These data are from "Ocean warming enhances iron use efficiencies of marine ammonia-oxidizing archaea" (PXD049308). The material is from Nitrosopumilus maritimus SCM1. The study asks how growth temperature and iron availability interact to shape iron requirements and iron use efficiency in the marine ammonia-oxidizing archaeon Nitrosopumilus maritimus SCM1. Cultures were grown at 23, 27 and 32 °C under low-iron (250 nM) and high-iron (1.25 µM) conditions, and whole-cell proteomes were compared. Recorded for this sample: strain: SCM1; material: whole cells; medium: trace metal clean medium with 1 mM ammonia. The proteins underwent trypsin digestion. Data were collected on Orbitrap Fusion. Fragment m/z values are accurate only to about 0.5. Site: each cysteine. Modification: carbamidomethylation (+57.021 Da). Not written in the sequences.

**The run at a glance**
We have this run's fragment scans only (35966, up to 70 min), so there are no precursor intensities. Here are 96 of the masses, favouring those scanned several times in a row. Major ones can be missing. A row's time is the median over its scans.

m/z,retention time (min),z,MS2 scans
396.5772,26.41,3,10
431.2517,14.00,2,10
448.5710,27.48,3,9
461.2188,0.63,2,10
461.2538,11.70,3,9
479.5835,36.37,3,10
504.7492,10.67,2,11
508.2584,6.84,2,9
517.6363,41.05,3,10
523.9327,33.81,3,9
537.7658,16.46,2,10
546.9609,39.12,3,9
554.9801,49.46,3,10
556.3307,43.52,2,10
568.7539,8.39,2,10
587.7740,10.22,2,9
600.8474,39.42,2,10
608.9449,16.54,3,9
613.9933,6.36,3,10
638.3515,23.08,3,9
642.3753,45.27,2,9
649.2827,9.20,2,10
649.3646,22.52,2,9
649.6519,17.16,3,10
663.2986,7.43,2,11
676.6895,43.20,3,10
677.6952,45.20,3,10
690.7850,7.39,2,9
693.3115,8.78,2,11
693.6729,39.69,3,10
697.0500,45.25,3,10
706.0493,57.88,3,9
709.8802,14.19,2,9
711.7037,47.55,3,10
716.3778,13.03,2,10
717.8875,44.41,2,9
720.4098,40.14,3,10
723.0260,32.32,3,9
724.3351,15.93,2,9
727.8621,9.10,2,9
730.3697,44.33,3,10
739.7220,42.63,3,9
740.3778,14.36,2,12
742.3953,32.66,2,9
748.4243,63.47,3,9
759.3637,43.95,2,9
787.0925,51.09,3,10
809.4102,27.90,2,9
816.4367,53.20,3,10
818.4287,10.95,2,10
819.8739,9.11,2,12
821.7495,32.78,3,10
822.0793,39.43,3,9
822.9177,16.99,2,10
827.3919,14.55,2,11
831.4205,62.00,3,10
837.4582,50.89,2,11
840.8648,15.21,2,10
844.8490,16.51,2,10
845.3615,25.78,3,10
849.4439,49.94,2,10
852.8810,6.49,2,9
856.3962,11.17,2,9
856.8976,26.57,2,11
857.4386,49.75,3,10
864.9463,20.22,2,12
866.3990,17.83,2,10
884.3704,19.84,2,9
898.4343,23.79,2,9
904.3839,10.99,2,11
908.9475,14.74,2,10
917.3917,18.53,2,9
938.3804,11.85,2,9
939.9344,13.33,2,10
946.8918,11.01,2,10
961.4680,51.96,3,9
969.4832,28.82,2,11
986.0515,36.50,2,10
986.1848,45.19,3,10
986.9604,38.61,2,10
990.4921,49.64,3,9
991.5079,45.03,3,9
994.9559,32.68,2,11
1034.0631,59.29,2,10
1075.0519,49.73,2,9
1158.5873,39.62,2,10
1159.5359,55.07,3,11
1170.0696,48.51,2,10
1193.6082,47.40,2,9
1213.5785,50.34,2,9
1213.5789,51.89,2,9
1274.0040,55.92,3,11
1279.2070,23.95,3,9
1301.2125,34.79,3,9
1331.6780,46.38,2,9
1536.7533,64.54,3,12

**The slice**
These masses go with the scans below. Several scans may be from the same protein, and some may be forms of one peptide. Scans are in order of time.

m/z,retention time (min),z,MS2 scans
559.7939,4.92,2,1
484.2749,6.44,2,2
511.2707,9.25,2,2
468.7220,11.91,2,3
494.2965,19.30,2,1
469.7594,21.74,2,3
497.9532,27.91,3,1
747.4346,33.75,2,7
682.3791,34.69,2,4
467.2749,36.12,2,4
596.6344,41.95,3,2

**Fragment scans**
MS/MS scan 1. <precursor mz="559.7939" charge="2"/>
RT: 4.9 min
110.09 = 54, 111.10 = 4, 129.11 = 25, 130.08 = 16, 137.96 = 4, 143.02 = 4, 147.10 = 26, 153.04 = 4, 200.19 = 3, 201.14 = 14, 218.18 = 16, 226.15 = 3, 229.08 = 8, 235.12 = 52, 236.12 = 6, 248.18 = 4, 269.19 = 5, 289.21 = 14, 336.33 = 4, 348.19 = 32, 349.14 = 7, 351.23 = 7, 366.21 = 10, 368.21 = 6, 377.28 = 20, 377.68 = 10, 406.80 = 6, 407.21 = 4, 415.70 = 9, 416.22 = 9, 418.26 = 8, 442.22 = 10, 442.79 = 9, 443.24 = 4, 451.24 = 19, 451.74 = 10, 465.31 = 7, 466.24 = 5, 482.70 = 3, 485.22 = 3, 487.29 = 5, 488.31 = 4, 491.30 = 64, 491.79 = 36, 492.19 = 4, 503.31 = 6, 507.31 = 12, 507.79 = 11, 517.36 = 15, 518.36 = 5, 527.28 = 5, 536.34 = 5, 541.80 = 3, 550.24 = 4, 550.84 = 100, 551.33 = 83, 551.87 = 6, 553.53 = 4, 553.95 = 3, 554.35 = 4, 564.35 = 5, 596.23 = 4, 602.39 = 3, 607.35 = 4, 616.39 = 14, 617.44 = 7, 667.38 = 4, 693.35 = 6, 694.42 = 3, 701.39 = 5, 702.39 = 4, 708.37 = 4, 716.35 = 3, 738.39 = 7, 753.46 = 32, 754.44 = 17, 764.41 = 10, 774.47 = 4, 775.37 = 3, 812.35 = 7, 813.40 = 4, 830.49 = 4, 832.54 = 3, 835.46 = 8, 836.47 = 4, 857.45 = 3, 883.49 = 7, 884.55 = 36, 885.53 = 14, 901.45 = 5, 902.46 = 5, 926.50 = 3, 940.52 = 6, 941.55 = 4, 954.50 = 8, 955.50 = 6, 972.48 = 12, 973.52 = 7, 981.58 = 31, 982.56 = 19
Peak identities: 147.10 (y1) | 218.18 (y2) | 289.21 (y3) | 418.26 (y4) | 517.36 (y5) | 616.39 (y6) | 753.46 (y7) | 377.28 (y7++) | 884.55 (y8) | 442.79 (y8++) | 981.58 (y9) | 491.30 (y9++) | 235.12 (b2) | 366.21 (b3) | 503.31 (b4) | 602.39 (b5) | 701.39 (b6) | 830.49 (b7) | 415.70 (b7++) | 901.45 (b8) | 451.24 (b8++) | 972.48 (b9) | 129.11 (y1-H2O) | 200.19 (y2-H2O) | 201.14 (y2-NH3) | 348.19 (b3-H2O) | 485.22 (b4-H2O) | 812.35 (b7-H2O) | 883.49 (b8-H2O) | 954.50 (b9-H2O) | 550.84 (parent-H2O++) | 518.36 (y5 M+1) | 617.44 (y6 M+1) | 754.44 (y7 M+1) | 885.53 (y8 M+1) | 955.50 (b9-H2O M+1) | 973.52 (b9 M+1) | 982.56 (y9 M+1)
Interpretation: HPMHVVEAAK
Match probability: 99%
Source protein: Probable transaldolase (tal, A9A413)

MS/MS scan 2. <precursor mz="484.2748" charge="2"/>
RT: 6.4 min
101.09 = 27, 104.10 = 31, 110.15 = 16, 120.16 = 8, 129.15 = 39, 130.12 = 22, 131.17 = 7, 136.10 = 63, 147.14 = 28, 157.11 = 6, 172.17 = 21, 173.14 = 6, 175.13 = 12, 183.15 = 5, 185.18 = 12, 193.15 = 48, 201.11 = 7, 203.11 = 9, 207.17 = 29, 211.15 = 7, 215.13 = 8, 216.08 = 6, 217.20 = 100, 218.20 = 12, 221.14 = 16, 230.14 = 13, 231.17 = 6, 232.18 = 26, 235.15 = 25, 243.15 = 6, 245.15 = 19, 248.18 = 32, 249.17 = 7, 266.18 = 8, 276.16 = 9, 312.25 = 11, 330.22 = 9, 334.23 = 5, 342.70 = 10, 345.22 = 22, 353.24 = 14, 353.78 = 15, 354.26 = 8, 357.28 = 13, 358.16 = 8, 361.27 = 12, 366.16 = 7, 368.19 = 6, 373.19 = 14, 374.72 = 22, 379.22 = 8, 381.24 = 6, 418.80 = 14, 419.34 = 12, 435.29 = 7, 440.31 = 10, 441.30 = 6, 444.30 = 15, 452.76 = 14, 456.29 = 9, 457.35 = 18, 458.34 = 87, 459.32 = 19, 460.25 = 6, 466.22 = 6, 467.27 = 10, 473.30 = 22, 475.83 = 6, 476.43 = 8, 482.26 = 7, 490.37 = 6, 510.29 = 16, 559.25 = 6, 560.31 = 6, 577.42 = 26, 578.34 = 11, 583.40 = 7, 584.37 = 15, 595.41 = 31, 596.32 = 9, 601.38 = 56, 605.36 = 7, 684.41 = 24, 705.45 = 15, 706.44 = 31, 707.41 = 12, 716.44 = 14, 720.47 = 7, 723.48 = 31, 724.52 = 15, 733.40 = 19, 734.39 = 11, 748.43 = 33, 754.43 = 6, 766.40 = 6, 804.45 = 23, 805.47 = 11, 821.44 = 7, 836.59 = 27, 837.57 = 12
Peak identities: 147.14 (y1) | 248.18 (y2) | 361.27 (y3) | 458.34 (y4) | 595.41 (y5) | 723.48 (y6) | 836.59 (y7) | 418.80 (y7++) | 245.15 (b2) | 373.19 (b3) | 510.29 (b4) | 720.47 (b6) | 821.44 (b7) | 129.15 (y1-H2O) | 440.31 (y4-H2O) | 577.42 (y5-H2O) | 705.45 (y6-H2O) | 706.44 (y6-NH3) | 804.45 (b7-NH3) | 217.20 (a2) | 345.22 (a3) | 482.26 (a4) | 110.15 (H immonium) | 459.32 (y4 M+1) | 596.32 (y5 M+1) | 707.41 (y6-NH3 M+1) | 724.52 (y6 M+1) | 805.47 (b7-NH3 M+1) | 837.57 (y7 M+1)
Interpretation: MLQHPLTK
Match probability: 99%
Source protein: Probable transaldolase (tal, A9A413)

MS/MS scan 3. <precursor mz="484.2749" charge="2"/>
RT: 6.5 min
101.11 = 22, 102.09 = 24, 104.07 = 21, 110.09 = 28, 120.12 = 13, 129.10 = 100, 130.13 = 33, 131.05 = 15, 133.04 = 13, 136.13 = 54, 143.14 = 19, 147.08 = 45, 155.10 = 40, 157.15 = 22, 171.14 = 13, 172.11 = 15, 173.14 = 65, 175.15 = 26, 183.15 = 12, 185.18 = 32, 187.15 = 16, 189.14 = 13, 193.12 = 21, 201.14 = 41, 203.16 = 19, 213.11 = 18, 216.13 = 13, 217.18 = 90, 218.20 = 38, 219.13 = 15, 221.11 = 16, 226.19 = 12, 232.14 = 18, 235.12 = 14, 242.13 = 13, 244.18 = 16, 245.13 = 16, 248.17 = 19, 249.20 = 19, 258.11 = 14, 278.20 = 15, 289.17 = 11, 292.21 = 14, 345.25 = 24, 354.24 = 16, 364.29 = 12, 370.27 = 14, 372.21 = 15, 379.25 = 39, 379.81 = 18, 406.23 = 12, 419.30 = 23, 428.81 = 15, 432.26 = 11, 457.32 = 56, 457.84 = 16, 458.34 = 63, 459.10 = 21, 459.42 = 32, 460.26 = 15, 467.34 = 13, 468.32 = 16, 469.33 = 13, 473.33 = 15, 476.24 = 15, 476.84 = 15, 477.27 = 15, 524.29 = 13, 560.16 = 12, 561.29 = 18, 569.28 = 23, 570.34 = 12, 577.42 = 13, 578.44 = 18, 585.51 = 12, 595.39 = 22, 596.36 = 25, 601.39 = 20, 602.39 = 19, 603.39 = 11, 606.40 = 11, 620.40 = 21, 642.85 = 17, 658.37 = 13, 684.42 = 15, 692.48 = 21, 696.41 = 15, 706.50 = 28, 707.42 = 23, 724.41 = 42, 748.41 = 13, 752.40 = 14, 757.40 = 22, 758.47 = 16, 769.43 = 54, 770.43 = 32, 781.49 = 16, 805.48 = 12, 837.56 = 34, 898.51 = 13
The same precursor as scan 2 and at about the same time. The peaks in common include scan 2's y1, y2, y4 and y5.
Peak identities: 147.08 (y1) | 248.17 (y2) | 458.34 (y4) | 595.39 (y5) | 129.10 (y1-H2O) | 217.18 (a2) | 345.25 (a3) | 110.09 (H immonium)
Interpretation: MLQHPLTK
Match probability: 98%
Source protein: Probable transaldolase (tal, A9A413)

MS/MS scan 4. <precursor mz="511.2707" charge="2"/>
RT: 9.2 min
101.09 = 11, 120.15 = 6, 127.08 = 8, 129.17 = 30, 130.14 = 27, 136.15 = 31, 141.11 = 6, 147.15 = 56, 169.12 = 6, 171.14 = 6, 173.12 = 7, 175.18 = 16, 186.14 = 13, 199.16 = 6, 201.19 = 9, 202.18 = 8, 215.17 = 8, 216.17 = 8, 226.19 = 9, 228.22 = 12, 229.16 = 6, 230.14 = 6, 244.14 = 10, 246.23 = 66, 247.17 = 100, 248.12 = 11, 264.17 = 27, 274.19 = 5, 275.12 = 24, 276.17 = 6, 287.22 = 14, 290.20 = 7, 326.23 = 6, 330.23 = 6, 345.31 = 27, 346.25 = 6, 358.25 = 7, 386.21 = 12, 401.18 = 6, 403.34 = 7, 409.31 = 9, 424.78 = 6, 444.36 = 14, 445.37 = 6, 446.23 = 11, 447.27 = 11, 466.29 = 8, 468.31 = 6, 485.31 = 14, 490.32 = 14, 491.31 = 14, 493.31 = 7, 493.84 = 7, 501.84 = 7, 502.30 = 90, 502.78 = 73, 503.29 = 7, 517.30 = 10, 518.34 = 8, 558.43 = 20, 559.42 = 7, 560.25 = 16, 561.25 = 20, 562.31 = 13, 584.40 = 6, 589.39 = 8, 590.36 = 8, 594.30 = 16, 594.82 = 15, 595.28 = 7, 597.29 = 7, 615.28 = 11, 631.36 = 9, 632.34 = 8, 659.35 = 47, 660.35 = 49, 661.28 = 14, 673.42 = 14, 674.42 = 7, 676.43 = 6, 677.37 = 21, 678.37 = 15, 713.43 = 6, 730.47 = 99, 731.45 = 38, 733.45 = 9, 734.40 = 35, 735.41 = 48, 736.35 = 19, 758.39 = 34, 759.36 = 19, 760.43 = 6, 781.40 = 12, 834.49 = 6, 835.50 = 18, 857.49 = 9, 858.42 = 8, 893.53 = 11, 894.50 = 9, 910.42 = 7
Peak identities: 147.15 (y1) | 246.23 (y2) | 345.31 (y3) | 444.36 (y4) | 558.43 (y5) | 673.42 (y6) | 730.47 (y7) | 893.53 (y8) | 677.37 (b6) | 129.17 (y1-H2O) | 228.22 (y2-H2O) | 713.43 (y7-NH3) | 274.19 (b2-H2O) | 275.12 (b2-NH3) | 446.23 (b4-H2O) | 560.25 (b5-H2O) | 561.25 (b5-NH3) | 659.35 (b6-H2O) | 660.35 (b6-NH3) | 758.39 (b7-H2O) | 857.49 (b8-H2O) | 101.09 (a1) | 264.17 (a2) | 447.27 (y8++ or b4-NH3) | 502.30 (parent-H2O++) | 136.15 (Y immonium) | 445.37 (y4 M+1) | 559.42 (y5 M+1) | 661.28 (b6-NH3 M+1) | 674.42 (y6 M+1) | 731.45 (y7 M+1)
Interpretation: QYGDNVVVK
Match probability: 99%
Source protein: Probable transaldolase (tal, A9A413)

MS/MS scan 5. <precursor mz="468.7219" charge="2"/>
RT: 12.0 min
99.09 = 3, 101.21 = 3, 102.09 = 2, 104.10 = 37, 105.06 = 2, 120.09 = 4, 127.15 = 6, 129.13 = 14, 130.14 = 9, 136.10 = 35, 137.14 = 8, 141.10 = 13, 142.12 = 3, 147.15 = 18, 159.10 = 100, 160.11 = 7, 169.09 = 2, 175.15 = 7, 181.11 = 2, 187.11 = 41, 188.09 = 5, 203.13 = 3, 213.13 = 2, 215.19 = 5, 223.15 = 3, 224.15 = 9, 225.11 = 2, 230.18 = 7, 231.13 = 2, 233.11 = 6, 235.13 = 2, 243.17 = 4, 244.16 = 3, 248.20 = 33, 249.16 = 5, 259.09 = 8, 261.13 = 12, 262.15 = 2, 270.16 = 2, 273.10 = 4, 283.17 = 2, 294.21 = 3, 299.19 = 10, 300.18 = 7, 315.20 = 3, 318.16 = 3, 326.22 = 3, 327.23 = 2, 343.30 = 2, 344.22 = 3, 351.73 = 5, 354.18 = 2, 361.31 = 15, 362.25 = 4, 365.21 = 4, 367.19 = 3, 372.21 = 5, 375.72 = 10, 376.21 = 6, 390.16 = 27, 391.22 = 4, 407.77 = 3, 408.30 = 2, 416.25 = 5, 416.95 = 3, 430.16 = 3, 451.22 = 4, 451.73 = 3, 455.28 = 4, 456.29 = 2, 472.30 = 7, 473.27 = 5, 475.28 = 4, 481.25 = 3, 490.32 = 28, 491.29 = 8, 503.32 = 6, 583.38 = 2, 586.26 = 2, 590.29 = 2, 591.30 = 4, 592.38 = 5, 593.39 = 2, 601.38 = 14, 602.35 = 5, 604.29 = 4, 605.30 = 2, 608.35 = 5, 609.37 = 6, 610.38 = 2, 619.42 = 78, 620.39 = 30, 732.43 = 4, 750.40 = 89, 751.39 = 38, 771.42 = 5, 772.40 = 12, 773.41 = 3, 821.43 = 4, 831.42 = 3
Peak identities: 147.15 (y1) | 248.20 (y2) | 361.31 (y3) | 490.32 (y4) | 619.42 (y5) | 750.40 (y6) | 375.72 (y6++) | 821.43 (y7) | 187.11 (b2) | 318.16 (b3) | 129.13 (y1-H2O) | 230.18 (y2-H2O) | 343.30 (y3-H2O) | 344.22 (y3-NH3) | 472.30 (y4-H2O) | 601.38 (y5-H2O) | 732.43 (y6-H2O) | 169.09 (b2-H2O) | 772.40 (b7-H2O) | 159.10 (a2) | 104.10 (M immonium) | 362.25 (y3 M+1) | 491.29 (y4 M+1) | 620.39 (y5 M+1) | 751.39 (y6 M+1) | 773.41 (b7-H2O M+1)
Interpretation: DAMEEITK
Match probability: 99%
Source protein: Probable transaldolase (tal, A9A413)

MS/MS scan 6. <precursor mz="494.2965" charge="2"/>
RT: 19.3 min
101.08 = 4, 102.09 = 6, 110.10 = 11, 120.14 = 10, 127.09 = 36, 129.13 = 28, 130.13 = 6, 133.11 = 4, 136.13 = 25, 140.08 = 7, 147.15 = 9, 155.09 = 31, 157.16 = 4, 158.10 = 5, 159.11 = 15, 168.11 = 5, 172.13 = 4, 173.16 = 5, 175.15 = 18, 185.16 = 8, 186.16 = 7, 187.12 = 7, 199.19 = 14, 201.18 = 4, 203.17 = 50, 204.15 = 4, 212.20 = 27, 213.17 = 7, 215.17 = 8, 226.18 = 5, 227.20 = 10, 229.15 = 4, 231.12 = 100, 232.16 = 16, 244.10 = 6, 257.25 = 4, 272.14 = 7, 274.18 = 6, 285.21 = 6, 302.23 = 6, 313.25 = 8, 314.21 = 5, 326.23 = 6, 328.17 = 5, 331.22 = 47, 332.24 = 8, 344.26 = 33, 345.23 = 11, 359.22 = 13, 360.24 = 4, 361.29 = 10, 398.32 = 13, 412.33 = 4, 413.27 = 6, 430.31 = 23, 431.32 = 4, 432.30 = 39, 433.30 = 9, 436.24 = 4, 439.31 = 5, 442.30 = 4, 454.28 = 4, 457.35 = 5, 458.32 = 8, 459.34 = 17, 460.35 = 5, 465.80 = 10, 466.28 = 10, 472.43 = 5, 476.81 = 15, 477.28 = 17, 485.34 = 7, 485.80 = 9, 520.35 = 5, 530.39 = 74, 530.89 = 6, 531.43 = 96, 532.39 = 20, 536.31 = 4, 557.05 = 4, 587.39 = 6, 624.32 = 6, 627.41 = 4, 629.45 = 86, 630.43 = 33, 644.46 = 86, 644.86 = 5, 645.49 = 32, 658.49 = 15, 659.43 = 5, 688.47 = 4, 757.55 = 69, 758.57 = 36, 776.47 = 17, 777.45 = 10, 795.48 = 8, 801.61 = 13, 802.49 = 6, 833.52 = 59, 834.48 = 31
Peak identities: 175.15 (y1) | 274.18 (y2) | 361.29 (y3) | 432.30 (y4) | 531.43 (y5) | 644.46 (y6) | 757.55 (y7) | 231.12 (b2) | 344.26 (b3) | 457.35 (b4) | 157.16 (y1-H2O) | 158.10 (y1-NH3) | 326.23 (b3-H2O) | 439.31 (b4-H2O) | 795.48 (b8-H2O) | 203.17 (a2) | 433.30 (y4 M+1) | 532.39 (y5 M+1) | 758.57 (y7 M+1)
Interpretation: TEILVASVR
Match probability: 99%
Source protein: Probable transaldolase (tal, A9A413)

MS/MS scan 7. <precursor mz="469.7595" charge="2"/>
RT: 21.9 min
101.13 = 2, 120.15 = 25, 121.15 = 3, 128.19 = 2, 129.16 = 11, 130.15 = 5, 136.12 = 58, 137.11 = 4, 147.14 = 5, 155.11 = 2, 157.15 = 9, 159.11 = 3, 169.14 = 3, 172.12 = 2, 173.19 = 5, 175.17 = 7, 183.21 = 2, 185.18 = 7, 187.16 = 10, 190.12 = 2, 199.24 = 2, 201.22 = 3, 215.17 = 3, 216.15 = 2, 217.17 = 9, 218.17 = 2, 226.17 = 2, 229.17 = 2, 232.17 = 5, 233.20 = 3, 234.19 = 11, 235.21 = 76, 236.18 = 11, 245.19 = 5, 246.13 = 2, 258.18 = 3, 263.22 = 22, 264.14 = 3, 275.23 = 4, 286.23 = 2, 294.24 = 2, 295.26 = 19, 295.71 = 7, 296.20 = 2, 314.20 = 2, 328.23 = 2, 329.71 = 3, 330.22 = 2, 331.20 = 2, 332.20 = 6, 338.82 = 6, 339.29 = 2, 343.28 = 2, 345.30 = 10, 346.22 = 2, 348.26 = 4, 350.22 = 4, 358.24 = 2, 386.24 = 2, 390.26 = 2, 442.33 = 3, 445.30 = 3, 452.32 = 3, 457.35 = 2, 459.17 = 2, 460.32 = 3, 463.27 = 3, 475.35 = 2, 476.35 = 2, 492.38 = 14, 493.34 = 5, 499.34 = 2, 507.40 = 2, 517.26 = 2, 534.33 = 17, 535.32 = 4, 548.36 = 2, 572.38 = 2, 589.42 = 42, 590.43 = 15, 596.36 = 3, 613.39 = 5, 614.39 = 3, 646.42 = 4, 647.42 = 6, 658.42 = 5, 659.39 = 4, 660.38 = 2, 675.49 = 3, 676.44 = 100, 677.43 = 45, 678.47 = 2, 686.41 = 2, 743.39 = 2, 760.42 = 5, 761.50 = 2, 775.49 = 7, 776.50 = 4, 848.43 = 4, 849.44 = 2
Peak identities: 175.17 (y1) | 232.17 (y2) | 345.30 (y3) | 492.38 (y4) | 589.42 (y5) | 295.26 (y5++) | 676.44 (y6) | 775.49 (y7) | 263.22 (b2) | 350.22 (b3) | 157.15 (y1-H2O) | 215.17 (y2-NH3) | 328.23 (y3-NH3) | 572.38 (y5-NH3) | 658.42 (y6-H2O) | 245.19 (b2-H2O) | 332.20 (b3-H2O) | 235.21 (a2) | 120.15 (F immonium) | 493.34 (y4 M+1) | 590.43 (y5 M+1) | 677.43 (y6 M+1) | 776.50 (y7 M+1)
Interpretation: YVSPFIGR
Match probability: 99%
Source protein: Probable transaldolase (tal, A9A413)

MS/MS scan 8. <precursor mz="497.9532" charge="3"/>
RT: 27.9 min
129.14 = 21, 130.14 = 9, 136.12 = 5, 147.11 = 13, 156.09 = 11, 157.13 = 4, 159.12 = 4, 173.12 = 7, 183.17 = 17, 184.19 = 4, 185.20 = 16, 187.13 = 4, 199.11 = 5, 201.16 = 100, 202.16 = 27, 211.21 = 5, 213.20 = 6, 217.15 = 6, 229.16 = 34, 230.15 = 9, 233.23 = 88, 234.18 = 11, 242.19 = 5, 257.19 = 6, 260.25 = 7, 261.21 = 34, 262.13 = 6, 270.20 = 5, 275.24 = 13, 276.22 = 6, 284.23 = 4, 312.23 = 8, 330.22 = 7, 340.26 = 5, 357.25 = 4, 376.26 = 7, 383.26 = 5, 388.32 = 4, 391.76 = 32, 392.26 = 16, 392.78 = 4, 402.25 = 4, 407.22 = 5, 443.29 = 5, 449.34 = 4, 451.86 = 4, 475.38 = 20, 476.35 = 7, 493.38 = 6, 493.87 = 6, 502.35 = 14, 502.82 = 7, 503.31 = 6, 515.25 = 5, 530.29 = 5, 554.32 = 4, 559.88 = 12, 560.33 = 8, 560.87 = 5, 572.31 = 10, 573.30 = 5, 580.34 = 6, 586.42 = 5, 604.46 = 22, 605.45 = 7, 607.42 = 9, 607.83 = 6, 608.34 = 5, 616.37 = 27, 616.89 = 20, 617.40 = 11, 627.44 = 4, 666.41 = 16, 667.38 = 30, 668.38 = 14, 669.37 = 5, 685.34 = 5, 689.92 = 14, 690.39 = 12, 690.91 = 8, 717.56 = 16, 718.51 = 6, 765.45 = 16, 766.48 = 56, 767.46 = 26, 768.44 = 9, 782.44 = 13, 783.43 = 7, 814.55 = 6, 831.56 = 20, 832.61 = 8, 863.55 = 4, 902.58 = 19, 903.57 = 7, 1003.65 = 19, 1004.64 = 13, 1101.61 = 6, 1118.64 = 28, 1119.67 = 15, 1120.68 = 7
Peak identities: 147.11 (y1) | 275.24 (y2) | 475.38 (y4) | 604.46 (y5) | 717.56 (y6) | 831.56 (y7) | 902.58 (y8) | 451.86 (y8++) | 1003.65 (y9) | 502.35 (y9++) | 1118.64 (y10) | 559.88 (y10++) | 616.37 (y11++) | 689.92 (y12++) | 261.21 (b2) | 129.14 (y1-H2O) | 586.42 (y5-H2O) | 814.55 (y7-NH3) | 607.42 (y11-H2O++) | 572.31 (b5-H2O) | 233.23 (a2) | 476.35 (y4 M+1) | 605.45 (y5 M+1) | 718.51 (y6 M+1) | 832.61 (y7 M+1) | 903.57 (y8 M+1) | 1004.64 (y9 M+1) | 1119.67 (y10 M+1)
Interpretation: IFLDTANLESIKK
Match probability: 99%
Source protein: Probable transaldolase (tal, A9A413)

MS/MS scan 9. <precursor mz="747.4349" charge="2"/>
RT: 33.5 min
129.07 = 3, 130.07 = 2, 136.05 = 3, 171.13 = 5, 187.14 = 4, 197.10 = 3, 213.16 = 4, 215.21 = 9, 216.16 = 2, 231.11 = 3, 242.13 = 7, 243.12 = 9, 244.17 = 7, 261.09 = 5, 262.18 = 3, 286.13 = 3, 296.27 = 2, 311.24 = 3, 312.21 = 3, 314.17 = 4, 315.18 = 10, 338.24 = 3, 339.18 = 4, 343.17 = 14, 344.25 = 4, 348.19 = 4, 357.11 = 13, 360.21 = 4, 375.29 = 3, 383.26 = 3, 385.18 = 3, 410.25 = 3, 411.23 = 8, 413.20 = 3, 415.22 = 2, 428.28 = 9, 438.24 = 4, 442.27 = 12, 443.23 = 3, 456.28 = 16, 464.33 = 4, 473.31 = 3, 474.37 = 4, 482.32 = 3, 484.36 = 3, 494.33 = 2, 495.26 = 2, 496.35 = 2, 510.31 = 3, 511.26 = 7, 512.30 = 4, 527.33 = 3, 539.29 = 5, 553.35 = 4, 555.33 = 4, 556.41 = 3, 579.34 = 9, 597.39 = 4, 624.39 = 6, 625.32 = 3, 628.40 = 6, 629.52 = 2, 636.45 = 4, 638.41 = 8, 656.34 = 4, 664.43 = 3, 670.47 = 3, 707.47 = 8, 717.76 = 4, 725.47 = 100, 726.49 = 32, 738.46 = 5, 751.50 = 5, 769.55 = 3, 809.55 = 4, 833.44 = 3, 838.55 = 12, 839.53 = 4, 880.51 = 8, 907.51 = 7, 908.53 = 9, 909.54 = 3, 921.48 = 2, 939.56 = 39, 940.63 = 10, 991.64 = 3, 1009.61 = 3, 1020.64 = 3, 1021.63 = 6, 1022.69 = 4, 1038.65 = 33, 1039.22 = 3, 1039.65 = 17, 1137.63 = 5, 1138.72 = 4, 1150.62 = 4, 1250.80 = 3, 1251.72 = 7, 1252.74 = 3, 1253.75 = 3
Peak identities: 262.18 (y2) | 375.29 (y3) | 474.37 (y4) | 628.40 (y6) | 725.47 (y7) | 838.55 (y8) | 939.56 (y9) | 1038.65 (y10) | 1137.63 (y11) | 171.13 (b2) | 242.13 (b3) | 357.11 (b4) | 456.28 (b5) | 555.33 (b6) | 656.34 (b7) | 769.55 (b8) | 707.47 (y7-H2O) | 1021.63 (y10-NH3) | 339.18 (b4-H2O) | 438.24 (b5-H2O) | 638.41 (b7-H2O) | 751.50 (b8-H2O) | 428.28 (a5) | 527.33 (a6) | 629.52 (y6 M+1) | 726.49 (y7 M+1) | 839.53 (y8 M+1) | 940.63 (y9 M+1) | 1022.69 (y10-NH3 M+1) | 1138.72 (y11 M+1)
Interpretation: IGADVVTLPPGVLDK
Match probability: 99%
Source protein: Probable transaldolase (tal, A9A413)

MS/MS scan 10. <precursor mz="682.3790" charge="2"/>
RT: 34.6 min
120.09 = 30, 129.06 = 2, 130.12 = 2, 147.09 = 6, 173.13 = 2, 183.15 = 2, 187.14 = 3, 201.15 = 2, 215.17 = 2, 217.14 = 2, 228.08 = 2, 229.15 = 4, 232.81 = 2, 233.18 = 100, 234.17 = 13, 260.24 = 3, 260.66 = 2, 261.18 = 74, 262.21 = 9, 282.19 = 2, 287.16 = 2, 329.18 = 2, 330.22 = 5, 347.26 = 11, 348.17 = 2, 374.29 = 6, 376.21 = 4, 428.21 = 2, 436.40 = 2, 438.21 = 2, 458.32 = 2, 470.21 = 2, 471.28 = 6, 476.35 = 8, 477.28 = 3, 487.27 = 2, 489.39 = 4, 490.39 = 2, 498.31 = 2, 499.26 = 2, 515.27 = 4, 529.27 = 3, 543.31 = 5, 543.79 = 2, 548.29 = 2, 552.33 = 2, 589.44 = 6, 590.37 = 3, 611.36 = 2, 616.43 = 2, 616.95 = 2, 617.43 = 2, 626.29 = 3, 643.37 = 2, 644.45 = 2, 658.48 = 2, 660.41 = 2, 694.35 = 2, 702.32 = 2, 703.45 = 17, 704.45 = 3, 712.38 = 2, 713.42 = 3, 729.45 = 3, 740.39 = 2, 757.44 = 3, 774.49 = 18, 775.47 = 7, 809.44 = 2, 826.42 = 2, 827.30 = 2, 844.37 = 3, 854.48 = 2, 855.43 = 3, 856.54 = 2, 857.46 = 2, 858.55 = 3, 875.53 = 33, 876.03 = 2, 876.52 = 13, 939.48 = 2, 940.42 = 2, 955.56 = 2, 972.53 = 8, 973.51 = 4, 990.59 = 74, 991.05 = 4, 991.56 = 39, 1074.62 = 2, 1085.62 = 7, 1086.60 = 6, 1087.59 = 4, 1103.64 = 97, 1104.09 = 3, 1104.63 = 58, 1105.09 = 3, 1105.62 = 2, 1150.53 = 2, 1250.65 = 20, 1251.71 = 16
Compared with scan 8, this peptide measures about 128.09 Da lighter. Shared peaks include scan 8's b2 and y1. Moved by the same mass: scan 8's y4 to 347.26 (y3 here), y5 to 476.35 (y4 here), y6 to 589.44 (y5 here), y7 to 703.45 (y6 here), y8 to 774.49 (y7 here).
Peak identities: 147.09 (y1) | 260.24 (y2) | 347.26 (y3) | 476.35 (y4) | 589.44 (y5) | 703.45 (y6) | 774.49 (y7) | 875.53 (y8) | 990.59 (y9) | 1103.64 (y10) | 1250.65 (y11) | 261.18 (b2) | 374.29 (b3) | 489.39 (b4) | 590.37 (b5) | 775.47 (b7) | 129.06 (y1-H2O) | 130.12 (y1-NH3) | 330.22 (y3-NH3) | 857.46 (y8-H2O) | 858.55 (y8-NH3) | 972.53 (y9-H2O) | 1085.62 (y10-H2O) | 471.28 (b4-H2O) | 233.18 (a2) | 120.09 (F immonium) | 477.28 (y4 M+1) | 704.45 (y6 M+1) | 1251.71 (y11 M+1)
Interpretation: IFLDTANLESIK
Match probability: 99%
Source protein: Probable transaldolase (tal, A9A413)

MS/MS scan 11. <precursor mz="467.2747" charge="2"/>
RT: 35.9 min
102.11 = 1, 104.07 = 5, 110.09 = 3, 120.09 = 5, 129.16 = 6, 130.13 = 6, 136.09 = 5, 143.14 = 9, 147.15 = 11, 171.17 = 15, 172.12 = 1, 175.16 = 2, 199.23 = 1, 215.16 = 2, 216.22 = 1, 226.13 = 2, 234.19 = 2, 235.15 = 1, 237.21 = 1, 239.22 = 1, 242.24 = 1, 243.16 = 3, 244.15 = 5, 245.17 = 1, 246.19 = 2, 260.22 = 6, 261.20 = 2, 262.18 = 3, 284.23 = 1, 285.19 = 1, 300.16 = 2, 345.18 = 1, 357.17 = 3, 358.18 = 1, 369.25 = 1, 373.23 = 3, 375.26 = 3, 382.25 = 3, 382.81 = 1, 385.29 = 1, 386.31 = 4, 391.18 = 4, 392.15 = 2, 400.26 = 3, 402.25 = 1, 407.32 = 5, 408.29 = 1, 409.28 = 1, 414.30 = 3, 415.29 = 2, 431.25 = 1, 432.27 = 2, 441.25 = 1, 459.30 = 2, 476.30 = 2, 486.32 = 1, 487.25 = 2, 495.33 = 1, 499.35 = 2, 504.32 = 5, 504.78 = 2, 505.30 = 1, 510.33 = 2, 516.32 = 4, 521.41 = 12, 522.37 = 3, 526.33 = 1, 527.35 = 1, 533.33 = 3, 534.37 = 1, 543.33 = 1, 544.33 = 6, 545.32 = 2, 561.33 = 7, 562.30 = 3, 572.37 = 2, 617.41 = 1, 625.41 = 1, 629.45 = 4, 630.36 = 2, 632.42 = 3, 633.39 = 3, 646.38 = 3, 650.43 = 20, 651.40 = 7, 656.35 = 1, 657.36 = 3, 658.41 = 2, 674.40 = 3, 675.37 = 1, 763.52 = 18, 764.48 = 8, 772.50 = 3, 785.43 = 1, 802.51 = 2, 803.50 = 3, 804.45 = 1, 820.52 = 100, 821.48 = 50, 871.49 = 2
Peak identities: 147.15 (y1) | 260.22 (y2) | 407.32 (y3) | 521.41 (y4) | 650.43 (y5) | 763.52 (y6) | 382.25 (y6++) | 820.52 (y7) | 171.17 (b2) | 674.40 (b6) | 129.16 (y1-H2O) | 130.13 (y1-NH3) | 243.16 (y2-NH3) | 504.32 (y4-NH3) | 632.42 (y5-H2O) | 803.50 (y7-NH3) | 510.33 (b5-NH3) | 657.36 (b6-NH3) | 143.14 (a2) | 646.38 (a6) | 120.09 (F immonium) | 408.29 (y3 M+1) | 522.37 (y4 M+1) | 651.40 (y5 M+1) | 675.37 (b6 M+1) | 764.48 (y6 M+1) | 804.45 (y7-NH3 M+1) | 821.48 (y7 M+1)
Interpretation: IGLENFLK
Match probability: 99%
Source protein: Probable transaldolase (tal, A9A413)

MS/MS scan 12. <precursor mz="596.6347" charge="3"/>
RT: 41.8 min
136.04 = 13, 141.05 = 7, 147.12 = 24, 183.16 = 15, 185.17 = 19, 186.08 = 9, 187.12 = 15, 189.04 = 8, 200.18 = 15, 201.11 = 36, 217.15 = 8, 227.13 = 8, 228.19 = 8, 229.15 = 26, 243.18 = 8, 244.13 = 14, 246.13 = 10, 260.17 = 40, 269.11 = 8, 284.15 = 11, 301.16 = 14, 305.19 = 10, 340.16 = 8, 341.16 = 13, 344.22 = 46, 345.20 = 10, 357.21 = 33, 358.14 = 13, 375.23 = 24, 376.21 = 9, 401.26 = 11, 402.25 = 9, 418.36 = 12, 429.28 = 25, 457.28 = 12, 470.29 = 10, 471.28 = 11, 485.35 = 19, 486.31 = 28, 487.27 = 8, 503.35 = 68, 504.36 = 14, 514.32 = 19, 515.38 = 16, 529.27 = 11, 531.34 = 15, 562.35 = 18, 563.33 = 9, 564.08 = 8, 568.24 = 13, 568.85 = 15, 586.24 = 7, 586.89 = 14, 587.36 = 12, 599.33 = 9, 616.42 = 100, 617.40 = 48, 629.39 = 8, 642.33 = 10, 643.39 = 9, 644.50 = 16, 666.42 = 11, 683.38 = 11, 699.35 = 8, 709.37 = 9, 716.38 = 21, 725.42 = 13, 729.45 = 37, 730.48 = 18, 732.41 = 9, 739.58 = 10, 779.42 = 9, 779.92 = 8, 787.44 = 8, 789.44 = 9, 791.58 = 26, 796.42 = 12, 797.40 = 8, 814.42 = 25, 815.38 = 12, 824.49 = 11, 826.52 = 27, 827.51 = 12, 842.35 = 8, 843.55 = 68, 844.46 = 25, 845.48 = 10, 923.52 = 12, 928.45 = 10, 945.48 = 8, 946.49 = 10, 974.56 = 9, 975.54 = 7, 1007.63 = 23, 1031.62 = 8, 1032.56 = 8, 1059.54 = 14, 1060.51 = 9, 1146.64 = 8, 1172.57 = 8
Peak identities: 147.12 (y1) | 260.17 (y2) | 375.23 (y3) | 503.35 (y4) | 616.42 (y5) | 729.45 (y6) | 843.55 (y7) | 974.56 (y8) | 1031.62 (y9) | 1146.64 (y10) | 666.42 (y12++) | 229.15 (b2) | 344.22 (b3) | 457.28 (b4) | 514.32 (b5) | 642.33 (b6) | 814.42 (b8) | 945.48 (b9) | 1059.54 (b10) | 1172.57 (b11) | 586.89 (b11++) | 243.18 (y2-NH3) | 485.35 (y4-H2O) | 826.52 (y7-NH3) | 796.42 (b8-H2O) | 201.11 (a2) | 486.31 (y4-NH3 or a5) | 376.21 (y3 M+1) | 504.36 (y4 M+1) | 617.40 (y5 M+1) | 730.48 (y6 M+1) | 815.38 (b8 M+1) | 827.51 (y7-NH3 M+1) | 844.46 (y7 M+1) | 1060.51 (b10 M+1)
Interpretation: LDDIGQDGMNLIQDIK
Match probability: 99%
Source protein: Probable transaldolase (tal, A9A413)

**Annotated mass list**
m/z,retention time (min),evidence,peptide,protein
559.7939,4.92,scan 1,HPMHVVEAAK,tal
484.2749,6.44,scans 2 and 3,MLQHPLTK,tal
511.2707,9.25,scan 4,QYGDNVVVK,tal
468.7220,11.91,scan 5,DAMEEITK,tal
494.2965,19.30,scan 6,TEILVASVR,tal
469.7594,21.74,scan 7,YVSPFIGR,tal
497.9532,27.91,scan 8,IFLDTANLESIKK,tal
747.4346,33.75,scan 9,IGADVVTLPPGVLDK,tal
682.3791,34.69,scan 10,IFLDTANLESIK,tal
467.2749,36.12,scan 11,IGLENFLK,tal
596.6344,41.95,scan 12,LDDIGQDGMNLIQDIK,tal

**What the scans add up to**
- Scans 1, 2, 3, 4, 5, 6, 7, 8, 9, 10, 11 and 12: 11 peptides of Probable transaldolase (tal, A9A413). These scans cover residues 3-15, 41-48, 75-83, 125-148 and 159-208 of its 222 residues.